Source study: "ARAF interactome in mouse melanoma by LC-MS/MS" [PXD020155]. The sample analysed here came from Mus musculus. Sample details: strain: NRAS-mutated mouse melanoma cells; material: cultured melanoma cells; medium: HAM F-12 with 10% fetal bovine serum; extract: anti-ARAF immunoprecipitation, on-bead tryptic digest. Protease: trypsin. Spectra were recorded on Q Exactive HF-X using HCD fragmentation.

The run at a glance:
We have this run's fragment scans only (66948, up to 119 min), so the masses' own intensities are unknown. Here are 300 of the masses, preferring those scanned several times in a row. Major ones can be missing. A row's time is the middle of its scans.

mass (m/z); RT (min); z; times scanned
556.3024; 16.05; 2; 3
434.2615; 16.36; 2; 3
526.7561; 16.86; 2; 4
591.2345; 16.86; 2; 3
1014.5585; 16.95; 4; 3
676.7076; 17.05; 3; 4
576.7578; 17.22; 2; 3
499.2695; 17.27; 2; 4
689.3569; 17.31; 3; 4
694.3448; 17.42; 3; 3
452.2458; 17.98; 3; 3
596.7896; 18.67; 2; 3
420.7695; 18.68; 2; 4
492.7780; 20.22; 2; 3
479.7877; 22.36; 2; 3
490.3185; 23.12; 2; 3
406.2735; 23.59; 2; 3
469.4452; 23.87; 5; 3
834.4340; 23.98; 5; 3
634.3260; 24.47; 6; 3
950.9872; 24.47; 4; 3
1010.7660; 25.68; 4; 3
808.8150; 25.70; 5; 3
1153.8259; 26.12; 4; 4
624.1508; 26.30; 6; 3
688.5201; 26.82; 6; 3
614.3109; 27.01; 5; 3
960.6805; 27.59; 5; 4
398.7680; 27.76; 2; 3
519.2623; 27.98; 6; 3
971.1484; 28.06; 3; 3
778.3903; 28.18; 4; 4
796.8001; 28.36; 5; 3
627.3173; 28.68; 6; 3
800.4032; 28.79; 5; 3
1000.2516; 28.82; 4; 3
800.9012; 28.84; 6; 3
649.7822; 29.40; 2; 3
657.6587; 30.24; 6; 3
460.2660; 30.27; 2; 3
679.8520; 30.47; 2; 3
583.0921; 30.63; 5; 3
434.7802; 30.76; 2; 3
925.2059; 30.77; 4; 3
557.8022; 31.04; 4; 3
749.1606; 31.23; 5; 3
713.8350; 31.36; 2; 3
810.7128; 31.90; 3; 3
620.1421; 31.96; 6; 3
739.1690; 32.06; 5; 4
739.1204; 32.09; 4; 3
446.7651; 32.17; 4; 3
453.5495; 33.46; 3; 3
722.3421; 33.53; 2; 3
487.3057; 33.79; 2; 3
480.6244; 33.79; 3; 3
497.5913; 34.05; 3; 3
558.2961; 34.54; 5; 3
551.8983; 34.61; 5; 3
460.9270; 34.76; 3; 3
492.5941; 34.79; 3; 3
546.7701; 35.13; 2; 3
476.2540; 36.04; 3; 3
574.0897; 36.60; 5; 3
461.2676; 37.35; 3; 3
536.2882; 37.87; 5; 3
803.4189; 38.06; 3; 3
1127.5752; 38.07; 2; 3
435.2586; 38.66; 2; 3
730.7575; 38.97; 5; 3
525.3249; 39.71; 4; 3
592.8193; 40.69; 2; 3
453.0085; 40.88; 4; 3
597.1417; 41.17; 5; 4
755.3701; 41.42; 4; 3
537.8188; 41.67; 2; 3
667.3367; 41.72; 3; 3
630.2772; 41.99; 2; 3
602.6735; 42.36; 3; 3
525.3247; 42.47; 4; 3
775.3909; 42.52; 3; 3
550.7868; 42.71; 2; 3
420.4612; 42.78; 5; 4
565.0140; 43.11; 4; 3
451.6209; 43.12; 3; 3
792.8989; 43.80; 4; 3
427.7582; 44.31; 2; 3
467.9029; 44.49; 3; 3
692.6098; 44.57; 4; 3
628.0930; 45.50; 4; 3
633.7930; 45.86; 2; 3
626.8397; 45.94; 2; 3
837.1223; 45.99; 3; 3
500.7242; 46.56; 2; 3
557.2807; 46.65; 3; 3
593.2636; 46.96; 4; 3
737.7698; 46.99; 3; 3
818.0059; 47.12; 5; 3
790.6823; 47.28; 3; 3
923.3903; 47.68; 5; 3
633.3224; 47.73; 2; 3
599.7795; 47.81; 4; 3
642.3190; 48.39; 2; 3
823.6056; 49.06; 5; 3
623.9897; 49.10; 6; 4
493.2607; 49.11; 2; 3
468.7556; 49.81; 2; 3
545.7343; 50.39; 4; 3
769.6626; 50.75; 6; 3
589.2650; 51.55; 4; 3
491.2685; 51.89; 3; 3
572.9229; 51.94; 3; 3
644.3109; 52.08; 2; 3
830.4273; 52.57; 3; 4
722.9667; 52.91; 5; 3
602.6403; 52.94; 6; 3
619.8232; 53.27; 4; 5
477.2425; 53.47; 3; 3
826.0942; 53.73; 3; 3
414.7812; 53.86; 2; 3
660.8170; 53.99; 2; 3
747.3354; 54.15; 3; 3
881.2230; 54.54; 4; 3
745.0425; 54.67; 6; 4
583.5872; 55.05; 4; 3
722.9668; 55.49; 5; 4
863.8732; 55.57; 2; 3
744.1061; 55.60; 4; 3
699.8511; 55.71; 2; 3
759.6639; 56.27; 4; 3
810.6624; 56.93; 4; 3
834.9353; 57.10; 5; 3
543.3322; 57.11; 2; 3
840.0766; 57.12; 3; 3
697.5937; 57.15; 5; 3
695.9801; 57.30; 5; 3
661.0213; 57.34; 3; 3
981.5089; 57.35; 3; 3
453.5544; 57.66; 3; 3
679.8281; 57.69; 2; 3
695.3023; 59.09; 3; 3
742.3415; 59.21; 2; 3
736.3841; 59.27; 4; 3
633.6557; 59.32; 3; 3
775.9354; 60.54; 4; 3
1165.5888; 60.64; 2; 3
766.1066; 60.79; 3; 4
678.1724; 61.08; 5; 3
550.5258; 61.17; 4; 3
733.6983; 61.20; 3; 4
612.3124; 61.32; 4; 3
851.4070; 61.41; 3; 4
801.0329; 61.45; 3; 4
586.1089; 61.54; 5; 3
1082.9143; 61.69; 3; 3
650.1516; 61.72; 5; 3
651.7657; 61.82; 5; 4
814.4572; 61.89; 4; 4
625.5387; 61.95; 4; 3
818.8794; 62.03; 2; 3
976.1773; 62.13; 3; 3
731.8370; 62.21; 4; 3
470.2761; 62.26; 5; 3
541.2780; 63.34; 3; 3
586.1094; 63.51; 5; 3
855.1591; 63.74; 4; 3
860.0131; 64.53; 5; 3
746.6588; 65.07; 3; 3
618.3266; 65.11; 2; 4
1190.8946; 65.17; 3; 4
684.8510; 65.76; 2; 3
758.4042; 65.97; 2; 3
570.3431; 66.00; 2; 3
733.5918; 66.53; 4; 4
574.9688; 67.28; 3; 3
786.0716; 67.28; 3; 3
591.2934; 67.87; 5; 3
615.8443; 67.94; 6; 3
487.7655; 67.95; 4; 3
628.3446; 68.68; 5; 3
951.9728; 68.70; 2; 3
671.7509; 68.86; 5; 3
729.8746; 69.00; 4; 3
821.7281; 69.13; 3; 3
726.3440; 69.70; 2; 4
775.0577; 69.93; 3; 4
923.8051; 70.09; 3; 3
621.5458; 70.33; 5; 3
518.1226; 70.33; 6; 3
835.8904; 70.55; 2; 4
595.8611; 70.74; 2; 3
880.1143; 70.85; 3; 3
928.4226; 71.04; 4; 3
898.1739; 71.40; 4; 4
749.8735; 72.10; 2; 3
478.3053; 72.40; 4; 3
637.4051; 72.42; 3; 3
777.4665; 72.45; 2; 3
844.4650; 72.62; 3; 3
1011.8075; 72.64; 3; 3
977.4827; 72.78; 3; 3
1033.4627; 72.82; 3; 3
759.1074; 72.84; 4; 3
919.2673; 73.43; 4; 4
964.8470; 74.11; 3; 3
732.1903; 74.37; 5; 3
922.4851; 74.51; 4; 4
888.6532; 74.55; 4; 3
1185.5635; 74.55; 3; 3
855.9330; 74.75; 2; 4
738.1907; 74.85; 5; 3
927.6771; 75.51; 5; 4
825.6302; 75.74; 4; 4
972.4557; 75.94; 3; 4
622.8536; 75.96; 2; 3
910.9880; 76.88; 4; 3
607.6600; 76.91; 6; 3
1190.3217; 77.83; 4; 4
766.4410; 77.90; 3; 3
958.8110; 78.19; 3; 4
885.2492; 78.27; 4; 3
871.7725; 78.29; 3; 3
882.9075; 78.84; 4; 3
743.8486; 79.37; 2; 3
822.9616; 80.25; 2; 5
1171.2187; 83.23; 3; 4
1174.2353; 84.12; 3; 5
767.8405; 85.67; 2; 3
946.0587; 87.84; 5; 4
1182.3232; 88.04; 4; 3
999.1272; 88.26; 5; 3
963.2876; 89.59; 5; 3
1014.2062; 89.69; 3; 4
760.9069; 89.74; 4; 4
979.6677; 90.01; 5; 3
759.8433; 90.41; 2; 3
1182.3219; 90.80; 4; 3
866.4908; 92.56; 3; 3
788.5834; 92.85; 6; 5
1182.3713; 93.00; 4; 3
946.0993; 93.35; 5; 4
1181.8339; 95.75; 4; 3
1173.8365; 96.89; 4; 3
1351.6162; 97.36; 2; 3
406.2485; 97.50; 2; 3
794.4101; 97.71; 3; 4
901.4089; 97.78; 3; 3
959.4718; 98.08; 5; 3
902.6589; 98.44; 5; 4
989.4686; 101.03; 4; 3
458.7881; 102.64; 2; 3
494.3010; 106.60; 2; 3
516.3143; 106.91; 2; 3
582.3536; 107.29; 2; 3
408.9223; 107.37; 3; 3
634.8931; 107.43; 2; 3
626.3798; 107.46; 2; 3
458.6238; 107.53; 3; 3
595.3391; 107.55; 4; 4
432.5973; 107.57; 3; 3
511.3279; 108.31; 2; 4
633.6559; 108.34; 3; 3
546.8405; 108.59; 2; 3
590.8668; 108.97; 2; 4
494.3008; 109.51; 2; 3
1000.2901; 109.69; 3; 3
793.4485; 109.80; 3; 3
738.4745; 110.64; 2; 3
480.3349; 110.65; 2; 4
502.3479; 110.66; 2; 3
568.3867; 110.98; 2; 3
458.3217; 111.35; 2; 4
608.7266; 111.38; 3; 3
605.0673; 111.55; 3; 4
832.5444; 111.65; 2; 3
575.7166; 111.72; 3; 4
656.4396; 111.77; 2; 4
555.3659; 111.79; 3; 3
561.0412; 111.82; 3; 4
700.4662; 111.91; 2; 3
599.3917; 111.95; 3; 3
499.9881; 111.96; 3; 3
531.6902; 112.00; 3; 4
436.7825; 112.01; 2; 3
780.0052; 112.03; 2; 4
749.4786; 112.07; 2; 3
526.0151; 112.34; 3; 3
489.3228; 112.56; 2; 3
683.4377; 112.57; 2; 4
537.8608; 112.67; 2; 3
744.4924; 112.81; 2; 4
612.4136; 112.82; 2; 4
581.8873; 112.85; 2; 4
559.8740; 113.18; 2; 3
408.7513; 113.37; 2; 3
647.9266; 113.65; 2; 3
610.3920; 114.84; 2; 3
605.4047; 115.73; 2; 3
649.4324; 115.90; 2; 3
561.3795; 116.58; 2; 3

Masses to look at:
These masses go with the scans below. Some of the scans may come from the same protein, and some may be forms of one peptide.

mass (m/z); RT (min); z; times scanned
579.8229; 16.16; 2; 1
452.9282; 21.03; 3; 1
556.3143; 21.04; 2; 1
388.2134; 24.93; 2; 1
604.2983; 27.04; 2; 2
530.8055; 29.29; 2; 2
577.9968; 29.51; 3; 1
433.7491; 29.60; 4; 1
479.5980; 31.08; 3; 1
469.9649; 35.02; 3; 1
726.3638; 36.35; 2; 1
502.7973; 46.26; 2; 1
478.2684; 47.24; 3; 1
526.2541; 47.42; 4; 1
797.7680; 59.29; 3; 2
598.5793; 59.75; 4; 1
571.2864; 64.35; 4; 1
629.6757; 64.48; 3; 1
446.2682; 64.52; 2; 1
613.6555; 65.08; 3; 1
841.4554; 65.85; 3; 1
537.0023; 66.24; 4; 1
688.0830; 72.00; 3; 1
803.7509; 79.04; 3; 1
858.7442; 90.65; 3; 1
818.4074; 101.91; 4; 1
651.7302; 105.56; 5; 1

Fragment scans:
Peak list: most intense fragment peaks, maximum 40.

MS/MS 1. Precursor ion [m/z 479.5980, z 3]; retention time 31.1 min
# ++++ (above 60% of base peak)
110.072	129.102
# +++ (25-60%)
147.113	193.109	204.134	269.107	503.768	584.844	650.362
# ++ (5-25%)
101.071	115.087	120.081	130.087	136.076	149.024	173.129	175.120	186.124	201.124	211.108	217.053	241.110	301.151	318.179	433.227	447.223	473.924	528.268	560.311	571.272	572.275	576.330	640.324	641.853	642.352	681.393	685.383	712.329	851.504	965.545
Peak labels: 110.072 = H immonium | 129.102 = y(1)-H2O+ | 130.087 = y(1)-NH3+ | 147.113 = y(1)+ | 186.124 = y(2)-H2O+ | 204.134 = y(2)+ | 241.110 = a(2)+ | 269.107 = b(2)+ | 301.151 = y(3)-NH3+ | 318.179 = y(3)+ | 447.223 = b(8)++ | 473.924 = parent-NH3+++ | 503.768 = b(9)++ | 560.311 = b(10)++ | 576.330 = y(11)-NH3++ | 584.844 = y(11)++ | 641.853 = y(12)-NH3++ | 642.352 = y(12)-NH3++ isotope | 650.362 = y(12)++
Possible peptides:
1. HMGPSRNLLLNGK (0.99)
From: Metastasis-associated protein MTA1 (Mta1, Q8K4B0)

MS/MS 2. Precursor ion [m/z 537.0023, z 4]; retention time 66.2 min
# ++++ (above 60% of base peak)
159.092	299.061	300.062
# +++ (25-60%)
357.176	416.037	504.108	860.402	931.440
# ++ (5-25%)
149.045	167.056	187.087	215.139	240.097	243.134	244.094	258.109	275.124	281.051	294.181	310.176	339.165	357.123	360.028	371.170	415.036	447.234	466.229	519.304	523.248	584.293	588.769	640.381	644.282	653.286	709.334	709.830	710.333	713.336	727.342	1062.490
Peak labels: 159.092 = W immonium | 215.139 = internal LE-CO | 240.097 = b(2)-H2O+ | 243.134 = internal LE | 244.094 = internal EN | 258.109 = b(2)+ | 275.124 = internal HH | 310.176 = y(2)+ | 339.165 = b(3)-H2O+ | 357.176 = b(3)+ | 371.170 = internal PSW | 447.234 = y(3)+ | 466.229 = y(7)++ | 523.248 = b(5)-H2O+ | 584.293 = y(4)+ | 588.769 = y(9)++ | 644.282 = y(10)-H2O++ | 653.286 = y(10)++ | 709.334 = b(6)-H2O+ | 709.830 = y(11)++ | 710.333 = y(11)++ isotope | 713.336 = y(5)+ | 727.342 = b(6)+ | 860.402 = y(6)+ | 931.440 = y(7)+ | 1062.490 = y(8)+
Possible peptides:
1. QEVPSWLENMAFEHHYK (0.99)
From: ATP-dependent RNA helicase DDX3X (Ddx3x, Q62167) (or a close relative)

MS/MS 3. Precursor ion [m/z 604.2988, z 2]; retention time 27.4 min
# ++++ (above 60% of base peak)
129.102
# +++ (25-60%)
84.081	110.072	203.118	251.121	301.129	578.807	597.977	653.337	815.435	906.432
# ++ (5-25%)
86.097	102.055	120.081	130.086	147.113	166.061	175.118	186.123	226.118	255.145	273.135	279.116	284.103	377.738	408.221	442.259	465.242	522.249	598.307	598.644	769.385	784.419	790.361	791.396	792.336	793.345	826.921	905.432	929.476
Peak labels: 84.081 = K-NH3 immonium | 120.081 = F immonium | 129.102 = y(1)-H2O+ | 130.086 = y(1)-NH3+ | 147.113 = y(1)+ | 251.121 = a(2)+ | 279.116 = b(2)+ | 408.221 = y(7)++ | 465.242 = y(8)++ | 815.435 = y(7)+ | 929.476 = y(8)+
Possible peptides:
1. FMNPTDQARK (0.90)
From: WW domain-binding protein 11 (Wbp11, Q923D5)

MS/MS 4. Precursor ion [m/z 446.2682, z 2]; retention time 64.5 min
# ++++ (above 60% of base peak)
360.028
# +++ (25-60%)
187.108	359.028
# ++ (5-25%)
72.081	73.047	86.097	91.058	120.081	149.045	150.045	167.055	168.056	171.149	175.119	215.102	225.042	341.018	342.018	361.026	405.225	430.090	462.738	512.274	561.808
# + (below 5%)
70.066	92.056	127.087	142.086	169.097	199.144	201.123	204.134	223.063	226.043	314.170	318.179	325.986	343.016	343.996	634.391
Peak labels: 86.097 = L/I immonium | 120.081 = F immonium | 187.108 = y(2)-NH3+ | 204.134 = y(2)+ | 634.391 = y(6)+
Possible peptides:
1. GSIGFLLGK (0.90)
From: Angiomotin-like protein 1 (Amotl1, Q9D4H4)

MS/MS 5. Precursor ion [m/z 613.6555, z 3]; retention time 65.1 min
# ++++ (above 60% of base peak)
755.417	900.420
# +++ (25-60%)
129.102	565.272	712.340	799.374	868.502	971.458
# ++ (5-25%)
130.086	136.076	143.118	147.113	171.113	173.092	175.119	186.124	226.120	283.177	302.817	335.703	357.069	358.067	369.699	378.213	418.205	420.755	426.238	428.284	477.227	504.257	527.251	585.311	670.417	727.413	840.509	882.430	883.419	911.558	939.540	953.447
Peak labels: 143.118 = internal LG-CO | 171.113 = internal LG | 173.092 = internal AT | 175.119 = y(1)+ | 369.699 = b(8)-NH3++ | 378.213 = b(8)++ | 418.205 = y(3)+ | 426.238 = b(9)-NH3++ | 477.227 = y(8)-H2O++ | 565.272 = y(4)+ | 585.311 = b(6)+ | 712.340 = y(5)+ | 755.417 = b(8)+ | 799.374 = y(6)+ | 840.509 = a(9)+ | 868.502 = b(9)+ | 900.420 = y(7)+ | 939.540 = b(10)+ | 953.447 = y(8)-H2O+ | 971.458 = y(8)+
Possible peptides:
1. TGRVGNLGLATSFFNER (0.99)
From: ATP-dependent RNA helicase DDX3X (Ddx3x, Q62167) (or a close relative)

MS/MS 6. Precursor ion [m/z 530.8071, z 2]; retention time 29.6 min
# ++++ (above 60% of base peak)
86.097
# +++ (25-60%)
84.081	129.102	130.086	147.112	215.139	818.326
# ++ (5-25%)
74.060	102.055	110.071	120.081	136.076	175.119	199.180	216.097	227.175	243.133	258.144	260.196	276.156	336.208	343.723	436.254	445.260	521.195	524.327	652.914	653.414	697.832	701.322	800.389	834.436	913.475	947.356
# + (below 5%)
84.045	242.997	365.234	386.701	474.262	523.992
Peak labels: 84.045 = E-H2O immonium | 84.081 = K-NH3 immonium | 86.097 = L/I immonium | 102.055 = E immonium | 129.102 = y(1)-H2O+ | 130.086 = y(1)-NH3+ | 147.112 = y(1)+ | 199.180 = a(2)+ | 227.175 = b(2)+ | 260.196 = y(2)+ | 474.262 = y(8)++ | 834.436 = y(7)+
Possible peptides:
1. IIEKDAMIK (0.98)
From: Angiomotin-like protein 1 (Amotl1, Q9D4H4) (or a close relative)

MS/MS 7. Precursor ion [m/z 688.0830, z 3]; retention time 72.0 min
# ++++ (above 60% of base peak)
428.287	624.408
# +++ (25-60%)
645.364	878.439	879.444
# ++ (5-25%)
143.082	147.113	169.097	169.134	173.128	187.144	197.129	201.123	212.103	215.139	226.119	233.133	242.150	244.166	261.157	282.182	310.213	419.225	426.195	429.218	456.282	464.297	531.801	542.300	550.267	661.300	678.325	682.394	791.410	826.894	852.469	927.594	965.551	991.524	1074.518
Peak labels: 147.113 = y(1)+ | 169.097 = b(2)-H2O+ | 464.297 = y(9)++ | 852.469 = b(10)+ | 927.594 = y(9)+ | 965.551 = b(11)+
Possible peptides:
1. SVAAARGPAALVAPASVITIVK (0.60)
2. anything else (0.40)
From: Transcription factor MafF (Maff, O54791), if the peptide is right
Likely co-fragmented peptide: LTLQPVDNSTISLQMGTNK/3 at m/z 687.36, with 215.139 = b(2)+ | 261.157 = y(2)+ | 419.225 = y(4)+ | 456.282 = b(4)+ | 550.267 = y(5)+ | 678.325 = y(6)+ | 791.410 = y(7)+ | 878.439 = y(8)+ | 991.524 = y(9)+

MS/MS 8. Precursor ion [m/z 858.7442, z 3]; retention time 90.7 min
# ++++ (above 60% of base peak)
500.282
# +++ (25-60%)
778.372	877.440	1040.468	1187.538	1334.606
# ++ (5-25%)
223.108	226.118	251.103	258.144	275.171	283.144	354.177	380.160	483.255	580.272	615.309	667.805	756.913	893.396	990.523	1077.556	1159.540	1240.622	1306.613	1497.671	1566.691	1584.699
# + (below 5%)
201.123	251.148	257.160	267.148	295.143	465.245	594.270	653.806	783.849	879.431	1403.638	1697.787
Peak labels: 201.123 = internal SL | 223.108 = a(2)+ | 226.118 = internal PQ | 251.103 = b(2)+ | 257.160 = y(2)-H2O+ | 258.144 = y(2)-NH3+ | 267.148 = internal FF-CO | 275.171 = y(2)+ | 295.143 = internal FF | 354.177 = internal PQQ | 483.255 = y(4)-NH3+ | 500.282 = y(4)+ | 594.270 = b(9)++ | 615.309 = y(5)+ | 667.805 = b(10)++ | 778.372 = b(6)+ | 783.849 = b(12)-H2O++ | 877.440 = y(7)+ | 893.396 = b(7)+ | 990.523 = y(8)+ | 1040.468 = b(8)+ | 1077.556 = y(9)+ | 1159.540 = a(9)+ | 1187.538 = b(9)+ | 1240.622 = y(10)+ | 1306.613 = a(10)+ | 1334.606 = b(10)+ | 1497.671 = b(11)+ | 1566.691 = b(12)-H2O+ | 1584.699 = b(12)+ | 1697.787 = b(13)+
Possible peptides:
1. SYLEREDFFFYSLVYDPQQK (0.99)
From: Metastasis-associated protein MTA1 (Mta1, Q8K4B0)

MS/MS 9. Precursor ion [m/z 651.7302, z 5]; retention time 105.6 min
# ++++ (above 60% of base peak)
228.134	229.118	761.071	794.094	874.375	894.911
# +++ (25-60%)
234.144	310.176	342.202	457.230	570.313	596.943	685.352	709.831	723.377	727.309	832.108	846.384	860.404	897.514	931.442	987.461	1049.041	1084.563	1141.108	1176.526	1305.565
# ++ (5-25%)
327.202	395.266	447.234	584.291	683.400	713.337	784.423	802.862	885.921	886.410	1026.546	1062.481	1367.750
Against scan 2, the neutral mass is about 1109.63 Da heavier. The peaks in common include scan 2's y(2)+, y(3)+, y(4)+, y(5)+, y(6)+, y(7)+, y(8)+ and y(11)++. Moved by the same mass: scan 2's b(2)+ to 1367.750 (b(12)+ here).
Peak labels: 229.118 = b(2)+ | 310.176 = y(2)+ | 342.202 = b(3)+ | 447.234 = y(3)+ | 457.230 = b(4)+ | 570.313 = b(5)+ | 584.291 = y(4)+ | 596.943 = y(14)+++ | 683.400 = b(6)+ | 709.831 = y(11)++ | 713.337 = y(5)+ | 802.862 = y(12)++ | 846.384 = y(13)++ | 860.404 = y(6)+ | 894.911 = y(14)++ | 931.442 = y(7)+ | 1062.481 = y(8)+ | 1176.526 = y(9)+ | 1305.565 = y(10)+ | 1367.750 = b(12)+
Possible peptides:
1. DLLDLLVEAKQEVPSWLENMAFEHHYK (0.99)
From: ATP-dependent RNA helicase DDX3X (Ddx3x, Q62167) (or a close relative)

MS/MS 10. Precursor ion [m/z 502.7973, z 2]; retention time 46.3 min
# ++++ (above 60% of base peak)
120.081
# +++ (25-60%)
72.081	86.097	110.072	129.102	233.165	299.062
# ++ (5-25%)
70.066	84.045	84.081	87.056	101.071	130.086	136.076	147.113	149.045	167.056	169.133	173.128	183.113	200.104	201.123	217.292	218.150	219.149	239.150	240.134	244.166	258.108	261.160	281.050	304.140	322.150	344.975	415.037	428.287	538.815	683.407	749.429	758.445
Peak labels: 72.081 = V immonium | 84.081 = K-NH3 immonium | 86.097 = L/I immonium | 87.056 = N immonium | 120.081 = F immonium | 129.102 = y(1)-H2O+ | 130.086 = y(1)-NH3+ | 147.113 = y(1)+ | 219.149 = a(2)+ | 758.445 = y(6)+
Possible peptides:
1. VFDLLNRK (0.90)
From: Kinesin-like protein KIF2A (Kif2a, P28740)

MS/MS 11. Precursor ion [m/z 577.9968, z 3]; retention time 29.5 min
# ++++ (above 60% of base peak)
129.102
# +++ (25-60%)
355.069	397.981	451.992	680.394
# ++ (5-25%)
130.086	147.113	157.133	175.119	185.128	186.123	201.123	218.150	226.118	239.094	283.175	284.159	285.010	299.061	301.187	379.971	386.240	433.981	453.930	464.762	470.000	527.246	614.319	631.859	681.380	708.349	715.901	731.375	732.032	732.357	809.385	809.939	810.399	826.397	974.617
Peak labels: 129.102 = y(1)-H2O+ | 130.086 = y(1)-NH3+ | 147.113 = y(1)+ | 201.123 = b(2)+ | 218.150 = y(2)+ | 284.159 = b(3)-H2O+ | 386.240 = y(4)+ | 631.859 = y(12)++ | 680.394 = y(13)++ | 715.901 = y(14)++ | 809.939 = y(16)++ | 974.617 = y(9)+
Possible peptides:
1. LSTAPSNSPILKHPAAK (0.99)
From: Angiomotin-like protein 1 (Amotl1, Q9D4H4)

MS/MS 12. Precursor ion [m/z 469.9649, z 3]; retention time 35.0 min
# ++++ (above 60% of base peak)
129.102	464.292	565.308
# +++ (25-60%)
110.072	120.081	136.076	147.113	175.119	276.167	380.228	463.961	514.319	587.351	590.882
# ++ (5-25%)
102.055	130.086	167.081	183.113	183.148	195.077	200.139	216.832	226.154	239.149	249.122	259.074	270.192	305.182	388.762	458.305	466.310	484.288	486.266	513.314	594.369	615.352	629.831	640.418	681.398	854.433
Peak labels: 102.055 = E immonium | 175.119 = y(1)+ | 200.139 = a(2)+ | 270.192 = y(2)-H2O+ | 458.305 = y(4)+ | 463.961 = parent-H2O+++ | 464.292 = parent-NH3+++ | 587.351 = y(5)+ | 590.882 = y(10)++ | 594.369 = b(5)-NH3+ | 640.418 = y(11)++
Possible peptides:
1. QVVRKPLEAVLR (0.90)
From: Metastasis-associated protein MTA1 (Mta1, Q8K4B0)

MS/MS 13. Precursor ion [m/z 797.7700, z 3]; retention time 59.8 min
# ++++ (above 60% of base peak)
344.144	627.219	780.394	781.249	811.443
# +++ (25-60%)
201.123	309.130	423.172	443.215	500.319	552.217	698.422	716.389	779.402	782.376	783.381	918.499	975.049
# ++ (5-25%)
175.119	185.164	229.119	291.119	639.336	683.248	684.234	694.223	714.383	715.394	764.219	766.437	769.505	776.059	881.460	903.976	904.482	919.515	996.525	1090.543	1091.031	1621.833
Peak labels: 201.123 = a(2)+ | 229.119 = b(2)+ | 344.144 = b(3)+ | 443.215 = b(4)+ | 500.319 = y(4)+ | 639.336 = b(6)-H2O+ | 811.443 = y(14)++ | 918.499 = y(16)++ | 975.049 = y(17)++ | 996.525 = y(8)+
Possible peptides:
1. DLDVITIPSKDVVMVHEPKQK (0.90)
From: Kinesin-like protein KIF2A (Kif2a, P28740)

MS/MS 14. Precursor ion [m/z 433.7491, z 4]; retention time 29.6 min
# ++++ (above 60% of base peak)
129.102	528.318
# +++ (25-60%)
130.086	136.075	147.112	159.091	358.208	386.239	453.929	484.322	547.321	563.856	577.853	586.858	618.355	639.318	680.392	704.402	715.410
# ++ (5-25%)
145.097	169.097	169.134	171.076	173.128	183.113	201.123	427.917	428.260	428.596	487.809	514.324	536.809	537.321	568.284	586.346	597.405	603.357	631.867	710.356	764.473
Same neutral mass as scan 11, at another charge and at about the same time. The peaks in common include that scan's b(2)+, y(1)+, y(4)+, y(12)++ and y(13)++.
Peak labels: 129.102 = y(1)-H2O+ | 130.086 = y(1)-NH3+ | 145.097 = y(3)++ | 147.112 = y(1)+ | 173.128 = a(2)+ | 183.113 = b(2)-H2O+ | 201.123 = b(2)+ | 386.239 = y(4)+ | 453.929 = y(13)+++ | 487.809 = y(9)++ | 631.867 = y(12)++ | 680.392 = y(13)++ | 764.473 = y(7)+
Possible peptides:
1. LSTAPSNSPILKHPAAK (0.99)
From: Angiomotin-like protein 1 (Amotl1, Q9D4H4)
Likely co-fragmented peptide: IRITLTSRNVK/3 at m/z 434.27, with 484.322 = b(4)+ | 597.405 = b(5)+ | 603.357 = y(5)+ | 704.402 = y(6)+

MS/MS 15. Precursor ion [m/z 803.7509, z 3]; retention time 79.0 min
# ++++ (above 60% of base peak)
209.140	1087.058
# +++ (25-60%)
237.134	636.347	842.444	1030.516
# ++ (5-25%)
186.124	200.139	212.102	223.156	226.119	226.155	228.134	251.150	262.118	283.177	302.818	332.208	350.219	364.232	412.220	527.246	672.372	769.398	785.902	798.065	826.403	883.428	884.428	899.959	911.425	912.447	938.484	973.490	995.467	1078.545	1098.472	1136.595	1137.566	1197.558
Peak labels: 200.139 = internal IN-CO | 209.140 = a(2)+ | 228.134 = internal IN | 237.134 = b(2)+ | 262.118 = internal NF | 332.208 = b(3)-H2O+ | 350.219 = b(3)+ | 636.347 = y(10)++ | 785.902 = y(13)++ | 798.065 = parent-NH3+++ | 842.444 = y(14)++ | 899.959 = y(15)++ | 973.490 = y(16)++ | 1030.516 = y(17)++ | 1078.545 = y(18)-NH3++ | 1087.058 = y(18)++ | 1136.595 = y(19)++
Possible peptides:
1. HVINFDLPSDIEEYVHRIGR (0.90)
From: ATP-dependent RNA helicase DDX3X (Ddx3x, Q62167) (or a close relative)

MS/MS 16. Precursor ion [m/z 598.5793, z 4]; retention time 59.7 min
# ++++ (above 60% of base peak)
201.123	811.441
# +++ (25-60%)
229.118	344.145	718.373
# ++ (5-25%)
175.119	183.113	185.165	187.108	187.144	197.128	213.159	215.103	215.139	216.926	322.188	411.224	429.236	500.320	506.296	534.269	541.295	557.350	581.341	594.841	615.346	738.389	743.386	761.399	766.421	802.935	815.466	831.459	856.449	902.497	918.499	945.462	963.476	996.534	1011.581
The same neutral mass as scan 13, in a different charge state and at about the same time. The peaks in common include that scan's b(2)+, b(3)+, y(4)+, y(8)+, y(14)++ and y(16)++.
Peak labels: 185.165 = internal VI-CO | 187.108 = internal DV-CO | 187.144 = internal IT-CO | 197.128 = internal IT-H2O | 201.123 = a(2)+ | 213.159 = internal VI | 215.103 = internal DV | 215.139 = internal IT | 229.118 = b(2)+ | 344.145 = b(3)+ | 429.236 = internal DVIT | 500.320 = y(4)+ | 541.295 = y(14)+++ | 766.421 = y(6)+ | 802.935 = y(14)-NH3++ | 811.441 = y(14)++ | 918.499 = y(16)++ | 996.534 = y(8)+
Possible peptides:
1. DLDVITIPSKDVVMVHEPKQK (0.90)
From: Kinesin-like protein KIF2A (Kif2a, P28740)

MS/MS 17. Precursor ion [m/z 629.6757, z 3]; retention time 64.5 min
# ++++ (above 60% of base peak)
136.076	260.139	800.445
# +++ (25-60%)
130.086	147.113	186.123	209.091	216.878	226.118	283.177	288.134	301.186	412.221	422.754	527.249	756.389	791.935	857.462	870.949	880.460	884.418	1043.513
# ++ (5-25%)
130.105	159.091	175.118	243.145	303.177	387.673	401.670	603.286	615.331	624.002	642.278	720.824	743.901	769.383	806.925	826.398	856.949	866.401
Peak labels: 130.086 = y(1)-NH3+ | 147.113 = y(1)+ | 159.091 = W immonium | 260.139 = a(2)+ | 288.134 = b(2)+ | 422.754 = y(7)++ | 624.002 = parent-NH3+++ | 743.901 = y(12)++ | 791.935 = y(13)-NH3++ | 800.445 = y(13)++ | 806.925 = b(13)++ | 870.949 = b(14)++ | 1043.513 = b(8)+
Possible peptides:
1. TWLERELDALRTQQK (0.90)
From: Angiomotin-like protein 1 (Amotl1, Q9D4H4)

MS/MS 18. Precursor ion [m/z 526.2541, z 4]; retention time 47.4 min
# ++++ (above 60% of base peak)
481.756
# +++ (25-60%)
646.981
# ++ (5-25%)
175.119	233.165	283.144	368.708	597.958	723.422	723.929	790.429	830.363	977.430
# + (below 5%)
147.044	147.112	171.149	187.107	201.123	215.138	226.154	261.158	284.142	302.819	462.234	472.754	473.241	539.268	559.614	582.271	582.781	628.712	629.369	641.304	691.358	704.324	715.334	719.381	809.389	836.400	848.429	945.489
Peak labels: 175.119 = y(1)+ | 283.144 = a(2)+ | 368.708 = y(5)++ | 472.754 = y(7)-H2O++ | 473.241 = y(7)-NH3++ | 481.756 = y(7)++ | 539.268 = y(8)++ | 559.614 = y(13)+++ | 582.271 = b(4)+ | 582.781 = y(9)++ | 597.958 = y(14)+++ | 646.981 = y(15)+++ | 704.324 = y(11)++ | 719.381 = y(5)-NH3+ | 809.389 = b(6)+ | 848.429 = y(6)-NH3+ | 945.489 = y(7)-NH3+
Possible peptides:
1. YFDRINESDPEYLRER (0.99)
From: Isoform 1 of Gamma-adducin (Add3, Q9QYB5-2) (or a close relative)

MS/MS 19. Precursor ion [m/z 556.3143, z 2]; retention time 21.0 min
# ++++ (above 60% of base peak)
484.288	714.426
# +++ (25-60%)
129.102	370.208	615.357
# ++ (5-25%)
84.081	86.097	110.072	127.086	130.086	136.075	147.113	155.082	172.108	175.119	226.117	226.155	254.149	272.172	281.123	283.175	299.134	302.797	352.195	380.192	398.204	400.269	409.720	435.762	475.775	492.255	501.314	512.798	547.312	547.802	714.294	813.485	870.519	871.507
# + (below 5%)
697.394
Peak labels: 84.081 = K-NH3 immonium | 127.086 = internal GP-CO | 155.082 = internal GP | 175.119 = y(1)+ | 226.155 = internal KP | 254.149 = internal PGV | 272.172 = y(2)+ | 281.123 = b(4)-H2O+ | 299.134 = b(4)+ | 370.208 = a(5)+ | 380.192 = b(5)-H2O+ | 398.204 = b(5)+ | 400.269 = y(3)+ | 435.762 = y(8)++ | 475.775 = y(9)-NH3++ | 484.288 = y(9)++ | 501.314 = y(4)+ | 512.798 = y(10)++ | 547.312 = parent-H2O++ | 547.802 = parent-NH3++ | 615.357 = y(5)+ | 697.394 = y(6)-NH3+ | 714.426 = y(6)+ | 870.519 = y(8)+
Possible peptides:
1. SGPGVVNTKPR (0.99)
From: Microtubule-associated protein 1S (Map1s, Q8C052)

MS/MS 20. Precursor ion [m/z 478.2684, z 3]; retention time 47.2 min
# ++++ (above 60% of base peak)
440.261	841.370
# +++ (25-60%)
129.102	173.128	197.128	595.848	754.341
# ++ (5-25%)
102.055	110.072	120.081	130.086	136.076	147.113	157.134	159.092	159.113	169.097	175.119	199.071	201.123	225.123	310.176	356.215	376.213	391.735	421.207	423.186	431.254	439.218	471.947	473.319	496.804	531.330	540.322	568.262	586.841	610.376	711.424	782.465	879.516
Peak labels: 102.055 = E immonium | 110.072 = H immonium | 129.102 = y(1)-H2O+ | 130.086 = y(1)-NH3+ | 147.113 = y(1)+ | 169.097 = internal PA | 197.128 = a(2)+ | 225.123 = b(2)+ | 356.215 = y(6)++ | 391.735 = y(7)++ | 423.186 = b(4)-H2O+ | 431.254 = y(8)-H2O++ | 440.261 = y(8)++ | 473.319 = y(4)+ | 496.804 = y(9)++ | 540.322 = y(10)++ | 610.376 = y(5)+ | 711.424 = y(6)+ | 782.465 = y(7)+ | 879.516 = y(8)+
Possible peptides:
1. [Gln->pyro-Glu]-QLESLPATHIRGK (0.99)
From: Metastasis-associated protein MTA1 (Mta1, Q8K4B0)
Likely co-fragmented peptide: ISWEEYK/2 at m/z 477.73, with 201.123 = b(2)+ | 310.176 = y(2)+ | 439.218 = y(3)+ | 568.262 = y(4)+ | 754.341 = y(5)+ | 841.370 = y(6)+

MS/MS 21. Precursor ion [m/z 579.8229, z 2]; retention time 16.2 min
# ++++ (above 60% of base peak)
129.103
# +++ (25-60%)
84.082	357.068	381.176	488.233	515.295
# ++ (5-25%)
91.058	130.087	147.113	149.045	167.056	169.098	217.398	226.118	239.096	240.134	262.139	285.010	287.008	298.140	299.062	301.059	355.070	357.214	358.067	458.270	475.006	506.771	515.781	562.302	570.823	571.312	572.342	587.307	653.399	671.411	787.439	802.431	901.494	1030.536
Peak labels: 84.082 = K-NH3 immonium | 129.103 = y(1)-H2O+ | 130.087 = y(1)-NH3+ | 147.113 = y(1)+ | 240.134 = b(2)-H2O+ | 262.139 = y(2)+ | 357.214 = b(3)+ | 488.233 = y(4)+ | 506.771 = b(9)++ | 515.781 = y(9)++ | 570.823 = parent-H2O++ | 571.312 = parent-NH3++ | 572.342 = b(5)+ | 587.307 = y(5)+ | 653.399 = b(6)-H2O+ | 671.411 = b(6)+ | 802.431 = y(7)+ | 901.494 = y(8)+ | 1030.536 = y(9)+
Possible peptides:
1. KEVSKVPEDK (0.99)
From: Regulator of nonsense transcripts 2 (Upf2, A2AT37)

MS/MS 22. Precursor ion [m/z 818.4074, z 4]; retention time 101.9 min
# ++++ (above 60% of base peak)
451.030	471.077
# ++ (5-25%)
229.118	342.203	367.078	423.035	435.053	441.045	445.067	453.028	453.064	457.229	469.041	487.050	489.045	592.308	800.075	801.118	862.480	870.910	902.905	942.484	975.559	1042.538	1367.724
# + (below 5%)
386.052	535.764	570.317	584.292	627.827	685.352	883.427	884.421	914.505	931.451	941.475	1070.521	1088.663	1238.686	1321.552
Compared with scan 9, this peptide measures about 15.99 Da heavier. The peaks in common include scan 9's b(2)+, b(3)+, b(4)+, b(5)+, b(12)+, y(4)+ and y(7)+. Moved by the same mass, divided by the ion's charge: scan 9's y(10)+ to 1321.552, y(14)++ to 902.905.
Peak labels: 229.118 = b(2)+ | 342.203 = b(3)+ | 457.229 = b(4)+ | 570.317 = b(5)+ | 584.292 = y(4)+ | 870.910 = y(14)-CH4SO++ | 902.905 = y(14)++ | 931.451 = y(7)+ | 1238.686 = b(11)+ | 1321.552 = y(10)+ | 1367.724 = b(12)+
Possible peptides:
1. DLLDLLVEAKQEVPSWLENM[Oxidation]AFEHHYK (0.90)
From: ATP-dependent RNA helicase DDX3X (Ddx3x, Q62167) (or a close relative)

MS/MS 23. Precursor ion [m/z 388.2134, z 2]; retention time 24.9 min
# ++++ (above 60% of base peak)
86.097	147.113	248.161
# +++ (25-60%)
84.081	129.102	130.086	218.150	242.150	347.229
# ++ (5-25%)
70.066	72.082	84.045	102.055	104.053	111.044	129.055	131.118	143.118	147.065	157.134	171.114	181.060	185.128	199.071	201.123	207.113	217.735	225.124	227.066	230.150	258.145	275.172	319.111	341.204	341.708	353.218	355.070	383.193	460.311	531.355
Peak labels: 72.082 = V immonium | 84.045 = E-H2O immonium | 84.081 = K-NH3 immonium | 86.097 = L/I immonium | 102.055 = a(1)+ | 129.102 = y(1)-H2O+ | 130.086 = y(1)-NH3+ | 147.113 = y(1)+ | 157.134 = internal AL-CO | 185.128 = internal AL | 201.123 = internal VT | 227.066 = b(2)-H2O+ | 230.150 = y(2)-H2O+ | 248.161 = y(2)+ | 347.229 = y(3)+ | 460.311 = y(4)+ | 531.355 = y(5)+
Possible peptides:
1. EDALVTK (0.90)
From: rRNA 2'-O-methyltransferase fibrillarin (Fbl, P35550)

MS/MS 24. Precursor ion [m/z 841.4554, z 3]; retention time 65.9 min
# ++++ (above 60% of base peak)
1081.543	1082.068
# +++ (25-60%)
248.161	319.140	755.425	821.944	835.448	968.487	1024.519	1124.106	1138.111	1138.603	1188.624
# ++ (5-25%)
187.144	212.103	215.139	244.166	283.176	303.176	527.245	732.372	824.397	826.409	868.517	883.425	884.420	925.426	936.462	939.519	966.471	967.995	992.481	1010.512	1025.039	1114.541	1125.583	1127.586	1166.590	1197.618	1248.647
Peak labels: 248.161 = y(2)+ | 755.425 = b(8)+ | 824.397 = b(16)-NH3++ | 835.448 = parent-H2O+++ | 868.517 = b(9)+ | 939.519 = b(10)+ | 967.995 = b(18)++ | 1024.519 = b(19)++ | 1081.543 = b(20)++ | 1138.111 = b(21)++ | 1138.603 = b(21)++ isotope | 1188.624 = b(22)++ | 1248.647 = y(10)+
Possible peptides:
1. TGRVGNLGLATSFFNERNINITK (0.45)
2. TGRVGNLGLATSFFNERNLNITK (0.45)
From: ATP-dependent RNA helicase DDX3X (Ddx3x, Q62167) (or a close relative)

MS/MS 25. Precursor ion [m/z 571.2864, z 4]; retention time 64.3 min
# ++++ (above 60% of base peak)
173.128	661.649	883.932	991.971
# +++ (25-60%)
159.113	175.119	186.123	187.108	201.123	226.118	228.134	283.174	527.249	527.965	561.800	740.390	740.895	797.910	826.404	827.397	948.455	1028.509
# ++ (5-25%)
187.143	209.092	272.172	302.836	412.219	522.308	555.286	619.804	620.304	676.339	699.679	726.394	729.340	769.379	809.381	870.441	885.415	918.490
Peak labels: 159.113 = a(2)+ | 175.119 = y(1)+ | 187.108 = b(2)+ | 555.286 = y(8)++ | 619.804 = y(9)++ | 620.304 = y(9)++ isotope | 661.649 = y(16)+++ | 740.390 = y(11)++ | 740.895 = y(11)++ isotope | 797.910 = y(12)++ | 883.932 = y(14)++ | 948.455 = y(15)++ | 991.971 = y(16)++
Possible peptides:
1. VSISEGDDKIEYRAWNPFR (0.98)
From: rRNA 2'-O-methyltransferase fibrillarin (Fbl, P35550)

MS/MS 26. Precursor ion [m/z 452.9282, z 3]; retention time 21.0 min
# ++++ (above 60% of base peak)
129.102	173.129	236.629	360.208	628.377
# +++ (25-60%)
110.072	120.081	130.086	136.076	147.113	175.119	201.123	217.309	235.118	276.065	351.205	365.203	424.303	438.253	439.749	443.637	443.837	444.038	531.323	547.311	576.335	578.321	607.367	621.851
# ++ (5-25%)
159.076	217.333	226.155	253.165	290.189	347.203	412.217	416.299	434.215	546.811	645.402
Peak labels: 175.119 = y(1)+ | 347.203 = y(3)+ | 365.203 = b(6)++ | 531.323 = y(5)+ | 576.335 = y(10)-NH3++ | 628.377 = y(6)+
Possible peptides:
1. STVRREPALATR (0.90)
From: Microtubule-associated protein 1S (Map1s, Q8C052)

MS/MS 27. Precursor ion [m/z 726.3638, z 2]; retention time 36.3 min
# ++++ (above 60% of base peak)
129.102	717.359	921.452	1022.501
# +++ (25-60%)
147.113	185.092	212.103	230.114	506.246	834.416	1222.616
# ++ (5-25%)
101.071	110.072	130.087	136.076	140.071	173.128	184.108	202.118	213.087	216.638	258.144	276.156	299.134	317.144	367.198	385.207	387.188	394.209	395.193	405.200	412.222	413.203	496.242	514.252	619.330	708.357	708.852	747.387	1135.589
Peak labels: 101.071 = a(1)+ | 129.102 = y(1)-H2O+ | 130.087 = y(1)-NH3+ | 147.113 = y(1)+ | 202.118 = a(2)+ | 212.103 = b(2)-H2O+ | 213.087 = b(2)-NH3+ | 230.114 = b(2)+ | 258.144 = y(2)-H2O+ | 276.156 = y(2)+ | 299.134 = b(3)-H2O+ | 317.144 = b(3)+ | 387.188 = y(3)-H2O+ | 405.200 = y(3)+ | 412.222 = b(4)-H2O+ | 413.203 = b(4)-NH3+ | 506.246 = y(4)+ | 514.252 = b(5)-NH3+ | 619.330 = y(5)+ | 717.359 = parent-H2O++ | 747.387 = y(6)+ | 834.416 = y(7)+ | 921.452 = y(8)+ | 1022.501 = y(9)+ | 1135.589 = y(10)+ | 1222.616 = y(11)+
Possible peptides:
1. QTSLTSSQLTEEK (0.99)
From: Angiomotin-like protein 1 (Amotl1, Q9D4H4)

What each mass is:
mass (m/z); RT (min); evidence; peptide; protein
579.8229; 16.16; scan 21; KEVSKVPEDK; Upf2
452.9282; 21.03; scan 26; STVRREPALATR; Map1s
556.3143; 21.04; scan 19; SGPGVVNTKPR; Map1s
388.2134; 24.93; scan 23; EDALVTK; Fbl
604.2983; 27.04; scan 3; FMNPTDQARK; Wbp11
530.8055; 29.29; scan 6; IIEKDAMIK; Amotl1 (or a close relative)
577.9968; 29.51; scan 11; LSTAPSNSPILKHPAAK; Amotl1
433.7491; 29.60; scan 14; LSTAPSNSPILKHPAAK; Amotl1
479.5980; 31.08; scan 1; HMGPSRNLLLNGK; Mta1
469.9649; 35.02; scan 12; QVVRKPLEAVLR; Mta1
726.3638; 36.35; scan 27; QTSLTSSQLTEEK; Amotl1
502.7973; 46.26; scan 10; VFDLLNRK; Kif2a
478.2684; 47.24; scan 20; [Gln->pyro-Glu]-QLESLPATHIRGK; Mta1
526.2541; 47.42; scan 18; YFDRINESDPEYLRER; Add3 (or a close relative)
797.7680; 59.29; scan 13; DLDVITIPSKDVVMVHEPKQK; Kif2a
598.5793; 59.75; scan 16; DLDVITIPSKDVVMVHEPKQK; Kif2a
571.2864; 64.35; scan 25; VSISEGDDKIEYRAWNPFR; Fbl
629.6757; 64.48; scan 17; TWLERELDALRTQQK; Amotl1
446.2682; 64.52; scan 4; GSIGFLLGK; Amotl1
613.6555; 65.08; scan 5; TGRVGNLGLATSFFNER; Ddx3x (or a close relative)
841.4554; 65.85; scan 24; TGRVGNLGLATSFFNERNINITK (I or L uncertain); Ddx3x (or a close relative)
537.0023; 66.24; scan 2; QEVPSWLENMAFEHHYK; Ddx3x (or a close relative)
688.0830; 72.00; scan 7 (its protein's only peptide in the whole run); SVAAARGPAALVAPASVITIVK (uncertain); Maff, if the peptide is right (rests on one peptide)
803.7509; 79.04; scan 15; HVINFDLPSDIEEYVHRIGR; Ddx3x (or a close relative)
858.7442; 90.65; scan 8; SYLEREDFFFYSLVYDPQQK; Mta1
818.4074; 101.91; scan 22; DLLDLLVEAKQEVPSWLENM[Oxidation]AFEHHYK; Ddx3x (or a close relative)
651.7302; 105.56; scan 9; DLLDLLVEAKQEVPSWLENMAFEHHYK; Ddx3x (or a close relative)

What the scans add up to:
- Scans 1, 8, 12 and 20: 4 peptides of Metastasis-associated protein MTA1 (Mta1, Q8K4B0). These scans cover residues 113-125, 139-158, 528-539 and 614-626 of its 715 residues.
- Scans 2, 5, 9, 15, 22 and 24: 5 peptides of ATP-dependent RNA helicase DDX3X (Ddx3x, Q62167). These scans cover residues 512-581 of its 662 residues. Each could also come from a close relative.
- Scans 4, 6, 11, 14, 17 and 27: 5 peptides of Angiomotin-like protein 1 (Amotl1, Q9D4H4). These scans cover residues 646-660, 773-781, 818-830, 839-847 and 911-927 of its 968 residues. 1 of the peptides could also come from a close relative.
- Scans 10, 13 and 16: 2 peptides of Kinesin-like protein KIF2A (Kif2a, P28740). These scans cover residues 241-261 and 373-380 of its 705 residues.
- Scans 19 and 26: 2 peptides of Microtubule-associated protein 1S (Map1s, Q8C052). These scans cover residues 488-499 and 520-530 of its 973 residues.
- Scans 23 and 25: 2 peptides of rRNA 2'-O-methyltransferase fibrillarin (Fbl, P35550). These scans cover residues 109-115 and 129-147 of its 327 residues.